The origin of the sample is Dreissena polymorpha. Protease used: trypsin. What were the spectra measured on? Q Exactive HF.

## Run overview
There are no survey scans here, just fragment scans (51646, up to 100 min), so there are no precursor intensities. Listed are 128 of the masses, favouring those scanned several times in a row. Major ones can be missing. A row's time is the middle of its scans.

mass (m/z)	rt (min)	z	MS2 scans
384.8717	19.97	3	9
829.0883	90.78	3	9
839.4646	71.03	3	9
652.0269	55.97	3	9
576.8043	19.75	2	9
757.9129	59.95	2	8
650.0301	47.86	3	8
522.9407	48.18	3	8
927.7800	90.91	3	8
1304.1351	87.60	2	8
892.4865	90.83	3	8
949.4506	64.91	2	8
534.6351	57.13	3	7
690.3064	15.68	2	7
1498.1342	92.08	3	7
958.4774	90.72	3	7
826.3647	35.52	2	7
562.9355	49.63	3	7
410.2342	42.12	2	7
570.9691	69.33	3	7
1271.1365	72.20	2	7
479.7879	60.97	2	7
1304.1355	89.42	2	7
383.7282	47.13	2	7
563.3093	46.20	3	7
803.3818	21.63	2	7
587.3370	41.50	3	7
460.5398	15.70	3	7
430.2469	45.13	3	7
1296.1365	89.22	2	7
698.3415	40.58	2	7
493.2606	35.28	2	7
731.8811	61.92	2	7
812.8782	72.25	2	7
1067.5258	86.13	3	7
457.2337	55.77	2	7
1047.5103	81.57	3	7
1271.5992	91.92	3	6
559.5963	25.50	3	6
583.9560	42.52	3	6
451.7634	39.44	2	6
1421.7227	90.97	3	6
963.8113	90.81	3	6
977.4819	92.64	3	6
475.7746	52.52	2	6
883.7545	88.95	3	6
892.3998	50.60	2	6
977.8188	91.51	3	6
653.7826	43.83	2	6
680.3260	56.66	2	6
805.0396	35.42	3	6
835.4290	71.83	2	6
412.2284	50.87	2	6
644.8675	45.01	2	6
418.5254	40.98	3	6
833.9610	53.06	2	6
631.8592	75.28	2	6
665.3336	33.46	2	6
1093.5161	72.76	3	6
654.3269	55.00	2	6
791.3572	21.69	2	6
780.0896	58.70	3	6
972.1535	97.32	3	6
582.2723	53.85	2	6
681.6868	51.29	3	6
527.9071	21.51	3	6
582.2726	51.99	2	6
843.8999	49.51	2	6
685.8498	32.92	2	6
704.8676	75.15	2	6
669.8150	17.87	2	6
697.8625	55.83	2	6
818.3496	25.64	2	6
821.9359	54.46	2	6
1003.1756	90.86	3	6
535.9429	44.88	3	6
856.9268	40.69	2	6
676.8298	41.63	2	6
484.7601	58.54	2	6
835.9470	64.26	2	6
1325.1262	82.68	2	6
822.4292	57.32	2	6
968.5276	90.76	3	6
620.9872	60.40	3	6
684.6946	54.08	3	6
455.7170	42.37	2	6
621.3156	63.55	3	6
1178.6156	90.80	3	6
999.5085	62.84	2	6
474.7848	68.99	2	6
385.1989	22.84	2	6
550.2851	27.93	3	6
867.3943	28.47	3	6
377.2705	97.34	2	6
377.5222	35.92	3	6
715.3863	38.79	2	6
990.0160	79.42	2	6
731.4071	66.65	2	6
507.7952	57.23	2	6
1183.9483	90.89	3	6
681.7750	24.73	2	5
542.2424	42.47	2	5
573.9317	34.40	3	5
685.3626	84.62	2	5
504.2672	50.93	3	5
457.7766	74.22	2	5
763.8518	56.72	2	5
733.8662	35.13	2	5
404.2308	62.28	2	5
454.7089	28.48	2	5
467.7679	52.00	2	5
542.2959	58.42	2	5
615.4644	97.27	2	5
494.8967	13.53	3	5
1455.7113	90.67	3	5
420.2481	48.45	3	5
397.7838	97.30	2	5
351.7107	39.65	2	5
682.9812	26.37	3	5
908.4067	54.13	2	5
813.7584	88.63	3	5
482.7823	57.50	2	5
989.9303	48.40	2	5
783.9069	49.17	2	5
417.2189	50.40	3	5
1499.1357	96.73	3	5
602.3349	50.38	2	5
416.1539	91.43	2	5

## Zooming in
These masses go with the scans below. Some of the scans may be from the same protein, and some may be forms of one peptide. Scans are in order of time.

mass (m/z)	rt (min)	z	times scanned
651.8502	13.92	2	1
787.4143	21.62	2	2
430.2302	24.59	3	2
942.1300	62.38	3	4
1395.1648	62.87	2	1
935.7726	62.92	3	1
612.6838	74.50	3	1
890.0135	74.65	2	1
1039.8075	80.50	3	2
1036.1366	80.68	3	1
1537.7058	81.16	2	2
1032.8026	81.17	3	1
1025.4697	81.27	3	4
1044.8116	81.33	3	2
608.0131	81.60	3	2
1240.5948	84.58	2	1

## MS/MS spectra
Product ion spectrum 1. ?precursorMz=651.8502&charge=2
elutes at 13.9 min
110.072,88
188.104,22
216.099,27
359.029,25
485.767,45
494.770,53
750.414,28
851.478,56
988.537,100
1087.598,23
Peptide: NTVHTYK[Carbamidomethyl]NLR (doubtful)
Protein: Vitellogenin domain-containing protein (DPMN_192633, A0A9D4BFA6), if the peptide is right
Fragment ions:
988.537 → y7
110.072 → imm. H
851.478 → y6
494.770 → y7++
485.767 → y7-H2O++
216.099 → b2
1087.598 → y8
188.104 → a2

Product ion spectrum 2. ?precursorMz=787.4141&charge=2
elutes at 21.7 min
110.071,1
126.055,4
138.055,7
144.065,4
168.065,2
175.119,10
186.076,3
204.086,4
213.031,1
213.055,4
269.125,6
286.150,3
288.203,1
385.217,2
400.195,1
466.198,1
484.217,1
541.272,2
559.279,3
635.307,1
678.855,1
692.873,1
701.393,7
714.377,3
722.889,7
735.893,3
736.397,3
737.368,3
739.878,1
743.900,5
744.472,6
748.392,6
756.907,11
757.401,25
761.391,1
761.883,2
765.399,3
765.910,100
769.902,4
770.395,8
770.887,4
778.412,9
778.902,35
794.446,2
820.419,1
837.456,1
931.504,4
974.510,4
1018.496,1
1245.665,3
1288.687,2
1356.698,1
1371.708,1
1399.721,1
Peptide: ERNTVHTYK[Carbamyl]NLR (fairly confident)
Protein: Vitellogenin domain-containing protein (DPMN_192633, A0A9D4BFA6)
Fragment ions:
778.902 → precursor-NH3++
175.119 → y1
778.412 → precursor-H2O++
722.889 → y11++
269.125 → b2-NH3
974.510 → y7
737.368 → b6
736.397 → y5
286.150 → b2
714.377 → y11-NH3++
385.217 → y3-NH3
1288.687 → y10
110.071 → imm. H
400.195 → b3
635.307 → b10-NH3++
1371.708 → a11
288.203 → y2
1399.721 → b11
484.217 → b4-NH3
837.456 → y6

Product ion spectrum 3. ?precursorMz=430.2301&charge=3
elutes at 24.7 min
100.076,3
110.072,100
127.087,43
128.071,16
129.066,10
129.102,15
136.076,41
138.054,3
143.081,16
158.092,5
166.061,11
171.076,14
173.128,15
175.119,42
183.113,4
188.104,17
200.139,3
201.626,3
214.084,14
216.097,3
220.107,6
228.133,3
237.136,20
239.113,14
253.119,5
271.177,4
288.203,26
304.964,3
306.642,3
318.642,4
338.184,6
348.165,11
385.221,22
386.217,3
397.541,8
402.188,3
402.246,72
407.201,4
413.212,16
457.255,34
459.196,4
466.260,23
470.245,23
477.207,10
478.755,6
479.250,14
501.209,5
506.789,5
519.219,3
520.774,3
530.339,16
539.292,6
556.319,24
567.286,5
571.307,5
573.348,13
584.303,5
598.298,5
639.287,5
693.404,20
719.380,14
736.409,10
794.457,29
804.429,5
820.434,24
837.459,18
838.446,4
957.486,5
Relative to scan 2, the neutral mass is about 285.15 Da lighter. The peaks in common include that scan's y1, y2, y5 and y6.
Peptide: NTVHTYK[Carbamyl]NLR (fairly confident)
Protein: Vitellogenin domain-containing protein (DPMN_192633, A0A9D4BFA6)
Fragment ions:
110.072 → imm. H
402.246 → y3
175.119 → y1
136.076 → imm. Y
288.203 → y2
820.434 → y6-NH3
556.319 → y4-NH3
385.221 → y3-NH3
237.136 → internal VH
837.459 → y6
188.104 → a2
479.250 → y7-NH3++
719.380 → y5-NH3
239.113 → internal HT
573.348 → y4
736.409 → y5
338.184 → internal TVH
478.755 → y7-H2O++
957.486 → y7-NH3
158.092 → y1-NH3
271.177 → y2-NH3
228.133 → internal NL
200.139 → internal NL-CO
201.626 → y3++
216.097 → b2

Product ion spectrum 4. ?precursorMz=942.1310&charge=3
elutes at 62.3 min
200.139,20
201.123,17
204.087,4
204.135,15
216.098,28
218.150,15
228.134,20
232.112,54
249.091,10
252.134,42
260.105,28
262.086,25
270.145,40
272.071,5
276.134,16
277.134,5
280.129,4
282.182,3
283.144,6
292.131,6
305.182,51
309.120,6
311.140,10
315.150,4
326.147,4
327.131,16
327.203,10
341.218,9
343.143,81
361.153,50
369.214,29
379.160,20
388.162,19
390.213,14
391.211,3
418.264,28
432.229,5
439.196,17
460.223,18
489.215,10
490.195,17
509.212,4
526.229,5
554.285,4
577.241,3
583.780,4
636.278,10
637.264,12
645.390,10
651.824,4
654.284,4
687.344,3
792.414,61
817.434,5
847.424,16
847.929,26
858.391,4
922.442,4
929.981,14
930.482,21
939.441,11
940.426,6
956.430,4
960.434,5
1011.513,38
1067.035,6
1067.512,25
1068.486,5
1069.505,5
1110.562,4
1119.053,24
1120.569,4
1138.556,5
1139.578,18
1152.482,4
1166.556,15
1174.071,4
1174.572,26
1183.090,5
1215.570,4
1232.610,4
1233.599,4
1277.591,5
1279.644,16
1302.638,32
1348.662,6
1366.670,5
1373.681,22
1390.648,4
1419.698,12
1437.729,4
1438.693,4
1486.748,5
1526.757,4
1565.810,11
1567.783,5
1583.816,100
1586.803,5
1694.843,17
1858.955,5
Peptide: VTC[Carbamidomethyl]VQSQYFQPLAYQH[Carbamidomethyl]GDQVLSAK (leaning)
Protein: Vitellogenin domain-containing protein (DPMN_192633, A0A9D4BFA6), if the peptide is right
Fragment ions:
1583.816 → y14
343.143 → b3-H2O
792.414 → y14++
232.112 → internal C[Carbamidomethyl]V-CO
305.182 → y3
361.153 → b3
1011.513 → y9
1302.638 → y11
418.264 → y4
216.098 → internal QS
260.105 → internal C[Carbamidomethyl]V
847.929 → y15-NH3++
1174.572 → y20-NH3++
262.086 → internal TC[Carbamidomethyl]
1119.053 → y19++
1373.681 → y12
930.482 → y16++ isotope
379.160 → internal SQY
228.134 → internal VQ
200.139 → y2-H2O
388.162 → internal C[Carbamidomethyl]VQ
1139.578 → y10
460.223 → b4
439.196 → internal QYF
201.123 → b2
1694.843 → y15-NH3
847.424 → y15-H2O++
276.134 → internal FQ
218.150 → y2
929.981 → y16++
1565.810 → y14-H2O
311.140 → internal YF
489.215 → internal TC[Carbamidomethyl]VQ
645.390 → y6
341.218 → internal QVL
283.144 → internal YF-CO
292.131 → internal QY
1067.035 → y18-NH3++
817.434 → y8
1858.955 → y16
526.229 → internal SQYF
432.229 → a4
1486.748 → y13
1183.090 → y20++
651.824 → y11++
1174.071 → y20-H2O++
1232.610 → y21++
687.344 → y12++
282.182 → internal PLA

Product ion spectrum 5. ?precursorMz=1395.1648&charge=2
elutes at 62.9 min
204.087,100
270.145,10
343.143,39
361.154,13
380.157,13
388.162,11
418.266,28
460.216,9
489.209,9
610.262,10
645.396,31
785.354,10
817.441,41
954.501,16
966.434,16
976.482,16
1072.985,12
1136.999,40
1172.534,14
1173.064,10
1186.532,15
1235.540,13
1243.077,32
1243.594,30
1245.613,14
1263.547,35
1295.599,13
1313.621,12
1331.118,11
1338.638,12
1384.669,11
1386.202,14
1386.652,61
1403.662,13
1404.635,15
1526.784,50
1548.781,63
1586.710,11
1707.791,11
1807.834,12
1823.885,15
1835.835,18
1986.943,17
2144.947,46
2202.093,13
Peptide: none found

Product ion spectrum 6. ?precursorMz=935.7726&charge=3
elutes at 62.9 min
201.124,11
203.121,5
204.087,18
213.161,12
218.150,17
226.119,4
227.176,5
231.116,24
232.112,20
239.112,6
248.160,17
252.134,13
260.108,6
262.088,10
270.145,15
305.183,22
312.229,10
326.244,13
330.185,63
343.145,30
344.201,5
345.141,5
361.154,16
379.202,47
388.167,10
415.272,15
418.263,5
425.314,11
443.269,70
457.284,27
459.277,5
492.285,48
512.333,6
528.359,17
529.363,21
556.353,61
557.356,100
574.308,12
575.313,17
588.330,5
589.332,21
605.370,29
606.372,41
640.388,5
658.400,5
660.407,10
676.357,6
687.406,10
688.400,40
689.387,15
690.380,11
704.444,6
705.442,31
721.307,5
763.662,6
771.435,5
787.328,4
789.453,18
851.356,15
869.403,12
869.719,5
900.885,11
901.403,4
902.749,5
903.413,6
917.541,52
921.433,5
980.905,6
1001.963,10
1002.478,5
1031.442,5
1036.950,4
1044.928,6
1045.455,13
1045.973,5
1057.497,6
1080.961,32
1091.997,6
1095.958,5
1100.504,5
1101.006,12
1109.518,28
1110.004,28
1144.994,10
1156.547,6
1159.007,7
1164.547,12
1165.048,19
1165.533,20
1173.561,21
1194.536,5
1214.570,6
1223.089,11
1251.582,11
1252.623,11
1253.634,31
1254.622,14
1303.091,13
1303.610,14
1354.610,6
Peptide: VTC[Carbamidomethyl]VQSQYFQPLAYQHGDQVLSAK + a calcium ion in place of two protons (+37.947 Da) (site open) (tentative)
Protein: Vitellogenin domain-containing protein (DPMN_192633, A0A9D4BFA6), if the peptide is right
Fragment ions:
1080.961 → b18++
343.145 → b3-H2O
1109.518 → y19++
305.183 → y3
1173.561 → y20++
1165.048 → y20-NH3++
218.150 → y2
361.154 → b3
1303.091 → y22++
1164.547 → y20-H2O++
1101.006 → y19-NH3++
201.124 → b2
1223.089 → y21++
1144.994 → b19++
1001.963 → y17++
1057.497 → y18-NH3++
1214.570 → y21-NH3++
1354.610 → y12
418.263 → y4
1100.504 → y19-H2O++
902.749 → y23+++
1194.536 → b20++

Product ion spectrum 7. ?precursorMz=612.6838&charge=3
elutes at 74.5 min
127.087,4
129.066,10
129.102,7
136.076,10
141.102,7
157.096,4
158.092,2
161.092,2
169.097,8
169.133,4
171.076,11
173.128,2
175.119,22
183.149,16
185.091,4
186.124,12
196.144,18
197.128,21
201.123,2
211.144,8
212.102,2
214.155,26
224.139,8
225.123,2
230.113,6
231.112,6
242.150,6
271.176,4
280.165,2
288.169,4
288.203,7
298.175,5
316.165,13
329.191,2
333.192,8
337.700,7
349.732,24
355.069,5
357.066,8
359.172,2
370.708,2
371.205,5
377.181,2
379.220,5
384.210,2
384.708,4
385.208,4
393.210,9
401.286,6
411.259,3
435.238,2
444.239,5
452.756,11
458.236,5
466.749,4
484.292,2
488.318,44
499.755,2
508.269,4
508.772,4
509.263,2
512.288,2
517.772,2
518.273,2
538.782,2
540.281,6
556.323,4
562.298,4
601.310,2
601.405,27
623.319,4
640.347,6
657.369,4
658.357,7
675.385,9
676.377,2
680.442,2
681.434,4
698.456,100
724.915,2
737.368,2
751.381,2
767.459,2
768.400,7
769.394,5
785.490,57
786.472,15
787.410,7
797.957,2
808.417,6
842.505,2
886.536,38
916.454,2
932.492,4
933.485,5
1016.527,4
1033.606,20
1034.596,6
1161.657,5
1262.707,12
Peptide: QIFK[Carbamidomethyl]TQFTSPLSLIR (leaning)
Protein: Vitellogenin domain-containing protein (DPMN_192633, A0A9D4BFA6), if the peptide is right
Fragment ions:
698.456 → y6
785.490 → y7
488.318 → y4
886.536 → y8
601.405 → y5
214.155 → a2
349.732 → y6++
175.119 → y1
1033.606 → y9
183.149 → internal PL-CO
1262.707 → y11
675.385 → b5
224.139 → b2-H2O
333.192 → internal FK[Carbamidomethyl]
211.144 → internal PL
658.357 → b5-NH3
288.203 → y2
230.113 → internal TQ
242.150 → b2
401.286 → y3
371.205 → b3-H2O
1161.657 → y10
298.175 → internal SPL
933.485 → b7-NH3
562.298 → internal FK[Carbamidomethyl]TQ
385.208 → internal SPLS
466.749 → b7-H2O++
932.492 → b7-H2O
657.369 → b5-H2O
681.434 → y6-NH3
185.091 → internal SP
556.323 → b4-H2O
157.096 → internal SP-CO
271.176 → y2-NH3
411.259 → internal PLSL
201.123 → internal LS
280.165 → internal SPL-H2O
212.102 → internal TQ-H2O
377.181 → internal TQF
359.172 → internal TQF-H2O
518.273 → b8-NH3++ isotope
173.128 → internal LS-CO
225.123 → b2-NH3
797.957 → y13++
680.442 → y6-H2O
158.092 → y1-NH3
329.191 → b5-H2O++
517.772 → b8-NH3++

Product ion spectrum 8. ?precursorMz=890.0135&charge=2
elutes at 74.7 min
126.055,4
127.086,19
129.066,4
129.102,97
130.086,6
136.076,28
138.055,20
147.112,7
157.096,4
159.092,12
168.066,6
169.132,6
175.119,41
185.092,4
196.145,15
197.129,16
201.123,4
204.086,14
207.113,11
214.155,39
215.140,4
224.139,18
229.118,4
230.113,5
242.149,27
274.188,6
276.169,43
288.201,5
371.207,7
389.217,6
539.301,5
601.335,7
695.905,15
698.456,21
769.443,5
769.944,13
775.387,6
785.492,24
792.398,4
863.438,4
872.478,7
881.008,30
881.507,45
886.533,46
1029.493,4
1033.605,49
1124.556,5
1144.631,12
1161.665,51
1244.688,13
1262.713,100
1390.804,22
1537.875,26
Peptide: QIFKTQFTSPLSLIR (confident)
Protein: Vitellogenin domain-containing protein (DPMN_192633, A0A9D4BFA6)
Fragment ions:
1262.713 → y11
1161.665 → y10
1033.605 → y9
886.533 → y8
881.507 → precursor-NH3++
276.169 → internal FK
175.119 → y1
214.155 → a2
881.008 → precursor-H2O++
242.149 → b2
1537.875 → y13
785.492 → y7
1390.804 → y12
698.456 → y6
224.139 → b2-H2O
695.905 → y12++
1244.688 → y11-H2O
1144.631 → y10-NH3
601.335 → b5-NH3
371.207 → b3-H2O
389.217 → b3
769.443 → y13++
230.113 → internal TQ
288.201 → y2
201.123 → internal LS
185.092 → internal SP
157.096 → internal SP-CO

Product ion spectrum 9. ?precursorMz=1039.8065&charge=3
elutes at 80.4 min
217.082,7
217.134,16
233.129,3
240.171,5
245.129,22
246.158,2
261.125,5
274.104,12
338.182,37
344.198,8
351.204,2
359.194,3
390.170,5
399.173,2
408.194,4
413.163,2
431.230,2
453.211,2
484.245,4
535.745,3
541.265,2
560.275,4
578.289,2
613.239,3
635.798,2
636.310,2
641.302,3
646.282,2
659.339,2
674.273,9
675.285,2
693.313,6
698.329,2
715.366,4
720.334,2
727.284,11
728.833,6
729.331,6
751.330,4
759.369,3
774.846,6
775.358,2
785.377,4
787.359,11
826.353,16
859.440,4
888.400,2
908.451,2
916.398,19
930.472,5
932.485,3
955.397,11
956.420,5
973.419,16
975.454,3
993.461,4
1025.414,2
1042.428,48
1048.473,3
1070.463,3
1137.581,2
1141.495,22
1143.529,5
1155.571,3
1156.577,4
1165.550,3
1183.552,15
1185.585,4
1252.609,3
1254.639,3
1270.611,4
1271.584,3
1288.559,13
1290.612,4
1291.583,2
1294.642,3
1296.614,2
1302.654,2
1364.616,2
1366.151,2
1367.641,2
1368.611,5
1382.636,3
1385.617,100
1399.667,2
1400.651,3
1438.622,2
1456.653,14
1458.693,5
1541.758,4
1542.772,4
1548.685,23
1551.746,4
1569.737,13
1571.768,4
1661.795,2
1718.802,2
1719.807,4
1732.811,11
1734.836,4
Peptide: [Carbamyl]-TMHGGFLEGPISEGIYPFVSEVNC[Carbamidomethyl]DYR (tentative)
Protein: Vitellogenin domain-containing protein (DPMN_192633, A0A9D4BFA6), if the peptide is right
Fragment ions:
1385.617 → y11
1042.428 → y8
338.182 → y2
1548.685 → y12
1141.495 → y9
245.129 → internal PF
916.398 → b8
973.419 → b9
826.353 → y6
217.134 → internal PF-CO
1183.552 → b11
1456.653 → b14
1288.559 → y10
1569.737 → b15
274.104 → internal SEG
955.397 → y7
787.359 → b7
727.284 → y5
1732.811 → b16
674.273 → b6
344.198 → internal PFV
217.082 → internal SE
774.846 → y12++
693.313 → y11++
729.331 → b14++ isotope
728.833 → b14++
261.125 → internal YP
1368.611 → y11-NH3
1156.577 → a11 isotope
484.245 → internal PISEG
785.377 → b15++
1551.746 → b15-H2O
408.194 → internal YPF
560.275 → internal PFVSE
1719.807 → y14 isotope
613.239 → y4
535.745 → b10++
1155.571 → a11
1165.550 → b11-H2O
233.129 → internal YP-CO
1070.463 → b10
1718.802 → y14
413.163 → b3
888.400 → a8
453.211 → y3
646.282 → a6
431.230 → internal GIYP
635.798 → b12++
659.339 → internal PFVSEV
1025.414 → y8-NH3

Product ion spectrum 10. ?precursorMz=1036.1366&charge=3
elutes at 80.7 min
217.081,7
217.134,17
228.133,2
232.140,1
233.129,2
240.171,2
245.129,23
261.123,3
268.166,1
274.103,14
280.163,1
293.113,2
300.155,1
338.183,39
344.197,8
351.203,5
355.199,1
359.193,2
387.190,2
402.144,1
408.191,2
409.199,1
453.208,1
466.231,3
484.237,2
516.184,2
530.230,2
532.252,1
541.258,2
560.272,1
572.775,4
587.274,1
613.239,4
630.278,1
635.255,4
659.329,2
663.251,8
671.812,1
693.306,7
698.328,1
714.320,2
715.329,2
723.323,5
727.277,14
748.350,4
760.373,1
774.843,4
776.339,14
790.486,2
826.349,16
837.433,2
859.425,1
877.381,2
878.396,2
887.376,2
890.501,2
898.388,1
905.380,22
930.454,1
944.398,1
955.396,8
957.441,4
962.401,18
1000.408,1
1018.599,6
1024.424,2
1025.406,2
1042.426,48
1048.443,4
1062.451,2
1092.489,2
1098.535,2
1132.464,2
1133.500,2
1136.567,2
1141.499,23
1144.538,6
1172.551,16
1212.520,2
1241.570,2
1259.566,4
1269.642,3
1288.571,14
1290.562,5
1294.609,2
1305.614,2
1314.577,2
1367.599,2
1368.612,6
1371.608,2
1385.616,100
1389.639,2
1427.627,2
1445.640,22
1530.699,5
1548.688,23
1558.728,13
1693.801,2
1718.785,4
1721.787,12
Peptide: TM[Oxidation]H[Oxidation]GGFLEGPISEGIYPFVSEVNC[Carbamidomethyl]DYR (leaning)
Protein: Vitellogenin domain-containing protein (DPMN_192633, A0A9D4BFA6), if the peptide is right
Fragment ions:
1385.616 → y11
1042.426 → y8
338.183 → y2
1141.499 → y9
1548.688 → y12
245.129 → internal PF
905.380 → b8
1445.640 → b14
962.401 → b9
217.134 → internal PF-CO
826.349 → y6
1172.551 → b11
1288.571 → y10
776.339 → b7
727.277 → y5
274.103 → internal SEG
1558.728 → b15
1721.787 → b16
955.396 → y7
663.251 → b6
344.197 → internal PFV
693.306 → y11++
217.081 → internal SE
1368.612 → y11-NH3
723.323 → b14++
774.843 → y12++
1259.566 → b12
748.350 → a7
1718.785 → y14
613.239 → y4
261.123 → internal YP
387.190 → internal ISEG
233.129 → internal YP-CO
1427.627 → b14-H2O
408.191 → internal YPF
1367.599 → y11-H2O
1092.489 → y19-H2O++
887.376 → b8-H2O
516.184 → b5
1241.570 → b12-H2O
1024.424 → y8-H2O
530.230 → b10++
714.320 → b14-H2O++
484.237 → internal PISEG
1025.406 → y8-NH3
944.398 → b9-H2O
300.155 → internal LEG
402.144 → b3
560.272 → internal PFVSE
268.166 → internal GPI
453.208 → y3
355.199 → internal GPIS

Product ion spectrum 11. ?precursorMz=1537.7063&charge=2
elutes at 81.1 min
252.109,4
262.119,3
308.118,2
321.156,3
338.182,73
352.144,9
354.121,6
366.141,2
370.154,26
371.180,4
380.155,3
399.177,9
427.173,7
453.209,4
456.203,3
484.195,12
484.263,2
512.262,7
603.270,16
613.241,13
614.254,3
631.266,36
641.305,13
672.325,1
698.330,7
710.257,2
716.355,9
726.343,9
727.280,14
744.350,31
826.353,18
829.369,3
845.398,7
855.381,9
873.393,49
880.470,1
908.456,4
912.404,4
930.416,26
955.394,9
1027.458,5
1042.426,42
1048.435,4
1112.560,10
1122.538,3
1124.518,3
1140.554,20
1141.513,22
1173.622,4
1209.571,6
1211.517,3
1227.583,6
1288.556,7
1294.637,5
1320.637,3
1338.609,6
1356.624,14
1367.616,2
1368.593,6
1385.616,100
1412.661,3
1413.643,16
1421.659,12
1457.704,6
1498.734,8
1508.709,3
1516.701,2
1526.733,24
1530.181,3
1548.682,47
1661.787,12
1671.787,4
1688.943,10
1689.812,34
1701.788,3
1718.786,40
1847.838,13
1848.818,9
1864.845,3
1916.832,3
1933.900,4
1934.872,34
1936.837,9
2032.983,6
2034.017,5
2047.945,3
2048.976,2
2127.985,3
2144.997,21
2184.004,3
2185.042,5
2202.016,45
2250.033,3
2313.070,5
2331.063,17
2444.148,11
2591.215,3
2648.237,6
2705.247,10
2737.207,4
Peptide: TMHGGFLEGPISEGIYPFVSEVNC[Carbamidomethyl]DYR (confident)
Protein: Vitellogenin domain-containing protein (DPMN_192633, A0A9D4BFA6)
Fragment ions:
1385.616 → y11
338.182 → y2
873.393 → b8
1548.682 → y12
2202.016 → y19
1042.426 → y8
1718.786 → y14
631.266 → b6
1934.872 → y16
744.350 → b7
370.154 → b3
930.416 → b9
1526.733 → b15
2144.997 → y18
1140.554 → b11
826.353 → y6
2331.063 → y20
603.270 → a6
1413.643 → b14
1356.624 → b13
727.280 → y5
613.241 → y4
1847.838 → y15
484.195 → b5
1421.659 → y25++
2444.148 → y21
2705.247 → y24
1112.560 → a11
716.355 → a7
955.394 → y7
399.177 → internal HGGF
855.381 → b8-H2O
352.144 → b3-H2O
726.343 → b7-H2O
1498.734 → a15
1288.556 → y10
427.173 → b4
845.398 → b16++
1338.609 → b13-H2O
2032.983 → b19
1209.571 → b12-H2O
1227.583 → b12
1368.593 → y11-NH3
2648.237 → y23
1027.458 → b10
2313.070 → y20-H2O
252.109 → internal HGG
2737.207 → b25
1933.900 → b18
453.209 → y3
1671.787 → b16-H2O
912.404 → b9-H2O
1508.709 → b15-H2O
321.156 → y2-NH3
1122.538 → b11-H2O
1412.661 → y25-H2O++
2184.004 → y19-H2O
2047.945 → y17
262.119 → internal GGF
2127.985 → y18-NH3
2591.215 → y22
456.203 → a5
1367.616 → y11-H2O
710.257 → y5-NH3

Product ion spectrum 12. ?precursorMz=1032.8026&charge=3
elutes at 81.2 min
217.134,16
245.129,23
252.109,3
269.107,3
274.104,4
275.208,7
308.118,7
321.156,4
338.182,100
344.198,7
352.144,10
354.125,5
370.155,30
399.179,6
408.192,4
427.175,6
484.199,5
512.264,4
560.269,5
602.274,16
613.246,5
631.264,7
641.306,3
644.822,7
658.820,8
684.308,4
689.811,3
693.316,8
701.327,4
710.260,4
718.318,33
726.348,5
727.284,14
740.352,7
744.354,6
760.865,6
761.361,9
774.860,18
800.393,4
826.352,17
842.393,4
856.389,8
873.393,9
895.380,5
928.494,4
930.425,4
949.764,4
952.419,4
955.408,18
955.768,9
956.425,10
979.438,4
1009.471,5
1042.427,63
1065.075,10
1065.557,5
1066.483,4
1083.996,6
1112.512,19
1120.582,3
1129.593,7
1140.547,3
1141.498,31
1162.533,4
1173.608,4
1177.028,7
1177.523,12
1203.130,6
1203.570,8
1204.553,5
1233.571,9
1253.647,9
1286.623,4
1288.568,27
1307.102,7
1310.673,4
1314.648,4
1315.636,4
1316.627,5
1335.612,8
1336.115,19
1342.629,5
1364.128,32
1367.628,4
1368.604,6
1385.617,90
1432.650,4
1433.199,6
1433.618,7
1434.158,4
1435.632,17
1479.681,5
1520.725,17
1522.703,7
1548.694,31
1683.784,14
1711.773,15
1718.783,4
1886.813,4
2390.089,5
Against scan 11, the neutral mass is about 21.99 Da heavier. Shared peaks include scan 11's y4, y5, y6, y7, y8, y10, y11 and y14. Moved by the same mass, divided by the ion's charge: that scan's b14 to 1435.632, b15 to 1548.694, b16++ to 856.389, y25++ to 1432.650.
Peptide: TMHGGFLEGPISEGIYPFVSEVNC[Carbamidomethyl]DYR, carrying a sodium ion in place of a proton (+21.982 Da) at an undetermined site (fairly confident)
Protein: Vitellogenin domain-containing protein (DPMN_192633, A0A9D4BFA6)
Fragment ions:
338.182 → y2
1385.617 → y11
1042.427 → y8
718.318 → b14++
1364.128 → y24++
1548.694 → b15
1141.498 → y9
370.155 → b3
1288.568 → y10
245.129 → internal PF
1336.115 → y23++ isotope
1112.512 → y19++
955.408 → y7
774.860 → b15++
826.352 → y6
1435.632 → b14
1520.725 → a15
217.134 → internal PF-CO
1711.773 → b16
727.284 → y5
1683.784 → a16
1177.523 → y20++ isotope
352.144 → b3-H2O
1233.571 → y21++
873.393 → b8
693.316 → y11++
856.389 → b16++
1335.612 → y23++
631.264 → b6
344.198 → internal PFV
1177.028 → y20++
1307.102 → y22++
1368.604 → y11-NH3
1083.996 → y18++
427.175 → b4
744.354 → b7
399.179 → a4
613.246 → y4
484.199 → b5
560.269 → internal PFVSE
1009.471 → b10-H2O
726.348 → b7-H2O
1432.650 → y25++
1718.783 → y14
684.308 → y11-H2O++
710.260 → y5-NH3
930.425 → b9
408.192 → internal YPF
321.156 → y2-NH3
269.107 → internal MH
689.811 → b13++
252.109 → internal HGG
1140.547 → b11

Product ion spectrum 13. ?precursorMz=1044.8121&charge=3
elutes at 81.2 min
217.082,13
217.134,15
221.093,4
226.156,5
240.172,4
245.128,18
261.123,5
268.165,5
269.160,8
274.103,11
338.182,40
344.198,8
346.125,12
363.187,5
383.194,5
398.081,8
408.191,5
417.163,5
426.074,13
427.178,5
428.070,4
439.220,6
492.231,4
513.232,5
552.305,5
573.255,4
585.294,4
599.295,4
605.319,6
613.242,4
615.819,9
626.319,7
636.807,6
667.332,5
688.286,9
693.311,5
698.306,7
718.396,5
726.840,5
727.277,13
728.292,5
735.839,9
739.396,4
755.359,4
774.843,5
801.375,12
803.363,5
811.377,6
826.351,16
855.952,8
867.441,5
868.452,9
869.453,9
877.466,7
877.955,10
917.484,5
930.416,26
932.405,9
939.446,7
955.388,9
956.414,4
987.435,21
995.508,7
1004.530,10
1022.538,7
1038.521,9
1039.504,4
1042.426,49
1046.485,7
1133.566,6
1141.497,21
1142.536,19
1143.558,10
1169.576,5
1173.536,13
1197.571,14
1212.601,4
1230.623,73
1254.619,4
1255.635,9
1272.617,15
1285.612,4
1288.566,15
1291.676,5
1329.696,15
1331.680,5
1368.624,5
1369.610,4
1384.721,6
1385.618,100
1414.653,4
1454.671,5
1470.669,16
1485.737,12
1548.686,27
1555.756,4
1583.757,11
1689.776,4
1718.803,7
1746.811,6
Peptide: no peptide assigned

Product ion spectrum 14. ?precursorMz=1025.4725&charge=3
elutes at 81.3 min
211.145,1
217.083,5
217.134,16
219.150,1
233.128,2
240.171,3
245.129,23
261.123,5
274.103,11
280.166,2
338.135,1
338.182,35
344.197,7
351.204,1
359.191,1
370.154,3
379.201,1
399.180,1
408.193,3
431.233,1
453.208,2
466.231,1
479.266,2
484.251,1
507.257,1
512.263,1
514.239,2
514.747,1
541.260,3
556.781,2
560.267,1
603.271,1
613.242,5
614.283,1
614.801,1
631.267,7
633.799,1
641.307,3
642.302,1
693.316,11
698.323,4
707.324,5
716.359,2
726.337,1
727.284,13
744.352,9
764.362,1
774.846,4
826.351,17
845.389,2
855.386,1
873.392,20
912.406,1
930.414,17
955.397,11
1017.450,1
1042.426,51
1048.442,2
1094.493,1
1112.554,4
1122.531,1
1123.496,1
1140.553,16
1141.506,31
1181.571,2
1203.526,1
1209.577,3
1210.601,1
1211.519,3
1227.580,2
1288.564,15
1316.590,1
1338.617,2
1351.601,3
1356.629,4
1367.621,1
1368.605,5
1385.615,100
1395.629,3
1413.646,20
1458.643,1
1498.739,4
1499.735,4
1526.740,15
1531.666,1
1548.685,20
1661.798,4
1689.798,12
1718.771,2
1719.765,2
The same neutral mass as scan 11, in a different charge state and at about the same time. Recurring here: that scan's y5, y6, y7, y8, y10, y11, y12 and y14.
Peptide: TMHGGFLEGPISEGIYPFVSEVNC[Carbamidomethyl]DYR (confident)
Protein: Vitellogenin domain-containing protein (DPMN_192633, A0A9D4BFA6)
Fragment ions:
1385.615 → y11
1042.426 → y8
338.182 → y2
1141.506 → y9
245.129 → internal PF
1413.646 → b14
1548.685 → y12
873.392 → b8
930.414 → b9
826.351 → y6
1140.553 → b11
217.134 → internal PF-CO
1288.564 → y10
1526.740 → b15
727.284 → y5
1689.798 → b16
955.397 → y7
274.103 → internal SEG
693.316 → y11++
744.352 → b7
631.267 → b6
344.197 → internal PFV
217.083 → internal SE
613.242 → y4
707.324 → b14++
1368.605 → y11-NH3
261.123 → internal YP
1112.554 → a11
1499.735 → a15 isotope
698.323 → b14-H2O++
1498.739 → a15
1661.798 → a16
774.846 → y12++
1356.629 → b13
370.154 → b3
1209.577 → b12-H2O
408.193 → internal YPF
1395.629 → b14-H2O
1719.765 → y14 isotope
1338.617 → b13-H2O
514.239 → b10++
453.208 → y3
233.128 → internal YP-CO
716.359 → a7
1227.580 → b12
1718.771 → y14
726.337 → b7-H2O
1367.621 → y11-H2O
1122.531 → b11-H2O
1531.666 → y12-NH3
431.233 → internal GIYP
603.271 → a6
507.257 → internal YPFV
211.145 → internal PI
912.406 → b9-H2O
855.386 → b8-H2O
399.180 → internal HGGF
1123.496 → y9-H2O

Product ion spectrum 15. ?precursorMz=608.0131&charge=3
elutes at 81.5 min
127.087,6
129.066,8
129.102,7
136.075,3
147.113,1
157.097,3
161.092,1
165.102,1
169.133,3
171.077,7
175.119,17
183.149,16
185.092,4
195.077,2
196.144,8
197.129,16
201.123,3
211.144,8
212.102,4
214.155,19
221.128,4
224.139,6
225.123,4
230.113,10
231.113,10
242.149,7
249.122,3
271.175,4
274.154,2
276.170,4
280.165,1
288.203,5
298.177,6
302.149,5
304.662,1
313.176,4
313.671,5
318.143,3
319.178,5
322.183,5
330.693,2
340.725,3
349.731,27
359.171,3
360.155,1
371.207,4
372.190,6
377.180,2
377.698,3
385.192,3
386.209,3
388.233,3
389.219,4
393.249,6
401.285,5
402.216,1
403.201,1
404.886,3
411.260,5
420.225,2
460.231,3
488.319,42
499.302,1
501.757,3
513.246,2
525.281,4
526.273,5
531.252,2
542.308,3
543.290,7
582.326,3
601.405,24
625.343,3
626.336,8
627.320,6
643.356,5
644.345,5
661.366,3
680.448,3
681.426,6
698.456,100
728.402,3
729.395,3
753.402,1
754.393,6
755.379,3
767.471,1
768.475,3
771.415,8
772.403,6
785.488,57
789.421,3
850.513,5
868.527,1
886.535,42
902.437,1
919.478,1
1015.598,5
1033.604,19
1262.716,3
Relative to scan 8, the neutral mass is about 43.01 Da heavier. The peaks in common include that scan's b3, y1, y2, y6, y7, y8, y9 and y11.
Peptide: QIFK[Carbamyl]TQFTSPLSLIR (fairly confident)
Protein: Vitellogenin domain-containing protein (DPMN_192633, A0A9D4BFA6)
Fragment ions:
698.456 → y6
785.488 → y7
886.535 → y8
488.319 → y4
349.731 → y6++
601.405 → y5
1033.604 → y9
214.155 → a2
175.119 → y1
183.149 → internal PL-CO
231.113 → internal FT-H2O
230.113 → internal TQ
771.415 → b6-H2O
211.144 → internal PL
543.290 → b4-NH3
242.149 → b2
393.249 → y7++
372.190 → b3-NH3
224.139 → b2-H2O
681.426 → y6-NH3
772.403 → b6-NH3
298.177 → internal SPL
401.285 → y3
644.345 → b5-NH3
643.356 → b5-H2O
288.203 → y2
319.178 → internal FK[Carbamyl]
322.183 → b5-H2O++
1015.598 → y9-H2O
411.260 → internal PLSL
225.123 → b2-NH3
271.175 → y2-NH3
389.219 → b3
221.128 → internal FT-CO
212.102 → internal TQ-H2O
371.207 → b3-H2O
185.092 → internal SP
661.366 → b5
249.122 → internal FT
157.097 → internal SP-CO
359.171 → internal TQF-H2O
542.308 → b4-H2O
386.209 → b6-H2O++
789.421 → b6
201.123 → internal LS
340.725 → y6-H2O++
1262.716 → y11
680.448 → y6-H2O
420.225 → internal FK[Carbamyl]T
377.180 → internal TQF
402.216 → internal FK[Carbamyl]T-H2O
868.527 → y8-H2O
280.165 → internal SPL-H2O
767.471 → y7-H2O

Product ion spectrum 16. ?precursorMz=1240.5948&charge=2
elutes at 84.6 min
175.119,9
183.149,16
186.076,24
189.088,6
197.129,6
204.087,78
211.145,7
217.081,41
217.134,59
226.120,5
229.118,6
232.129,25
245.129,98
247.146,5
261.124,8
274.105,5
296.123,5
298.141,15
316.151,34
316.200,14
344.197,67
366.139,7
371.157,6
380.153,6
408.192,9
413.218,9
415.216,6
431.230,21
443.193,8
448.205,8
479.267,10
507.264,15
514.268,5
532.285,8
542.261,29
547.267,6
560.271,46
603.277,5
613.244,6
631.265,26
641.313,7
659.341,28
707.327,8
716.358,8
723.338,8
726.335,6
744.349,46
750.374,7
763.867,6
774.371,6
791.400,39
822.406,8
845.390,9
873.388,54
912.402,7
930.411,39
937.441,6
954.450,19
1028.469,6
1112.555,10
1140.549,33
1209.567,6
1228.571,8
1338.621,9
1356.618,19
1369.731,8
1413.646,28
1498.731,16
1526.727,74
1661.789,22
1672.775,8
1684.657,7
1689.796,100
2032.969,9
Against scan 14, the neutral mass is about 594.22 Da lighter. Shared peaks include scan 14's b8, b9, b11, b13, b14, b14++, b15 and b16. Moved by the same mass: that scan's y6 to 232.129 (y2 here), y8 to 448.205 (y4 here), y11 to 791.400 (y7 here), y12 to 954.450 (y8 here).
Peptide: TMHGGFLEGPISEGIYPFVSEVN (confident)
Protein: Vitellogenin domain-containing protein (DPMN_192633, A0A9D4BFA6)
Fragment ions:
1689.796 → b16
245.129 → internal PF
1526.727 → b15
344.197 → internal PFV
217.134 → internal PF-CO
873.388 → b8
744.349 → b7
560.271 → internal PFVSE
217.081 → internal SE
930.411 → b9
791.400 → y7
316.151 → internal VSE
1140.549 → b11
659.341 → internal PFVSEV
1413.646 → b14
631.265 → b6
232.129 → y2
1661.789 → a16
431.230 → internal GIYP
954.450 → y8
1356.618 → b13
1498.731 → a15
183.149 → internal PI-CO
298.141 → internal VSE-H2O
1112.555 → a11
408.192 → internal YPF
845.390 → b16++
2032.969 → b19
1338.621 → b13-H2O
261.124 → internal YP
707.327 → b14++
448.205 → y4
716.358 → a7
211.145 → internal PI
912.402 → b9-H2O
774.371 → y7-NH3
1209.567 → b12-H2O
937.441 → y8-NH3
726.335 → b7-H2O
763.867 → b15++
547.267 → y5
189.088 → internal SE-CO
415.216 → internal VSEV
229.118 → internal EV
274.105 → internal SEG
247.146 → internal FV

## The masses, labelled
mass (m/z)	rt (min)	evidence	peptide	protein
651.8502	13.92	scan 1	NTVHTYK[Carbamidomethyl]NLR (only a guess)	Vitellogenin domain-containing protein (A0A9D4BFA6), if the peptide is right
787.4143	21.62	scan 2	ERNTVHTYK[Carbamyl]NLR	Vitellogenin domain-containing protein (A0A9D4BFA6)
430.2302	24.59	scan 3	NTVHTYK[Carbamyl]NLR	Vitellogenin domain-containing protein (A0A9D4BFA6)
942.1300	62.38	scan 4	VTC[Carbamidomethyl]VQSQYFQPLAYQH[Carbamidomethyl]GDQVLSAK (uncertain)	Vitellogenin domain-containing protein (A0A9D4BFA6), if the peptide is right
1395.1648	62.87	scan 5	not assigned	-
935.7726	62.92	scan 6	VTC[Carbamidomethyl]VQSQYFQPLAYQHGDQVLSAK plus a calcium ion in place of two protons (+37.947 Da), site not determined (only a guess)	Vitellogenin domain-containing protein (A0A9D4BFA6), if the peptide is right
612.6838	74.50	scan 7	QIFK[Carbamidomethyl]TQFTSPLSLIR (uncertain)	Vitellogenin domain-containing protein (A0A9D4BFA6), if the peptide is right
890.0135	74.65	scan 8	QIFKTQFTSPLSLIR	Vitellogenin domain-containing protein (A0A9D4BFA6)
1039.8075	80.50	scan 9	[Carbamyl]-TMHGGFLEGPISEGIYPFVSEVNC[Carbamidomethyl]DYR (only a guess)	Vitellogenin domain-containing protein (A0A9D4BFA6), if the peptide is right
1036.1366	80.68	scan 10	TM[Oxidation]H[Oxidation]GGFLEGPISEGIYPFVSEVNC[Carbamidomethyl]DYR (uncertain)	Vitellogenin domain-containing protein (A0A9D4BFA6), if the peptide is right
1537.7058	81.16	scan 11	TMHGGFLEGPISEGIYPFVSEVNC[Carbamidomethyl]DYR	Vitellogenin domain-containing protein (A0A9D4BFA6)
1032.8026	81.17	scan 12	TMHGGFLEGPISEGIYPFVSEVNC[Carbamidomethyl]DYR + a sodium ion in place of a proton (+21.982 Da) (site open)	Vitellogenin domain-containing protein (A0A9D4BFA6)
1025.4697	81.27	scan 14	TMHGGFLEGPISEGIYPFVSEVNC[Carbamidomethyl]DYR	Vitellogenin domain-containing protein (A0A9D4BFA6)
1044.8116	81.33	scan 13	not assigned	-
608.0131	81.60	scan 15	QIFK[Carbamyl]TQFTSPLSLIR	Vitellogenin domain-containing protein (A0A9D4BFA6)
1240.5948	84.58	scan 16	TMHGGFLEGPISEGIYPFVSEVN	Vitellogenin domain-containing protein (A0A9D4BFA6)

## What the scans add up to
- Scans 2, 3, 8, 11, 12, 14, 15 and 16: 5 peptides of Vitellogenin domain-containing protein (DPMN_192633, A0A9D4BFA6). These scans cover residues 199-210 and 216-257 of its 1555 residues. Scans 1, 4, 6, 7, 9 and 10 may belong here too.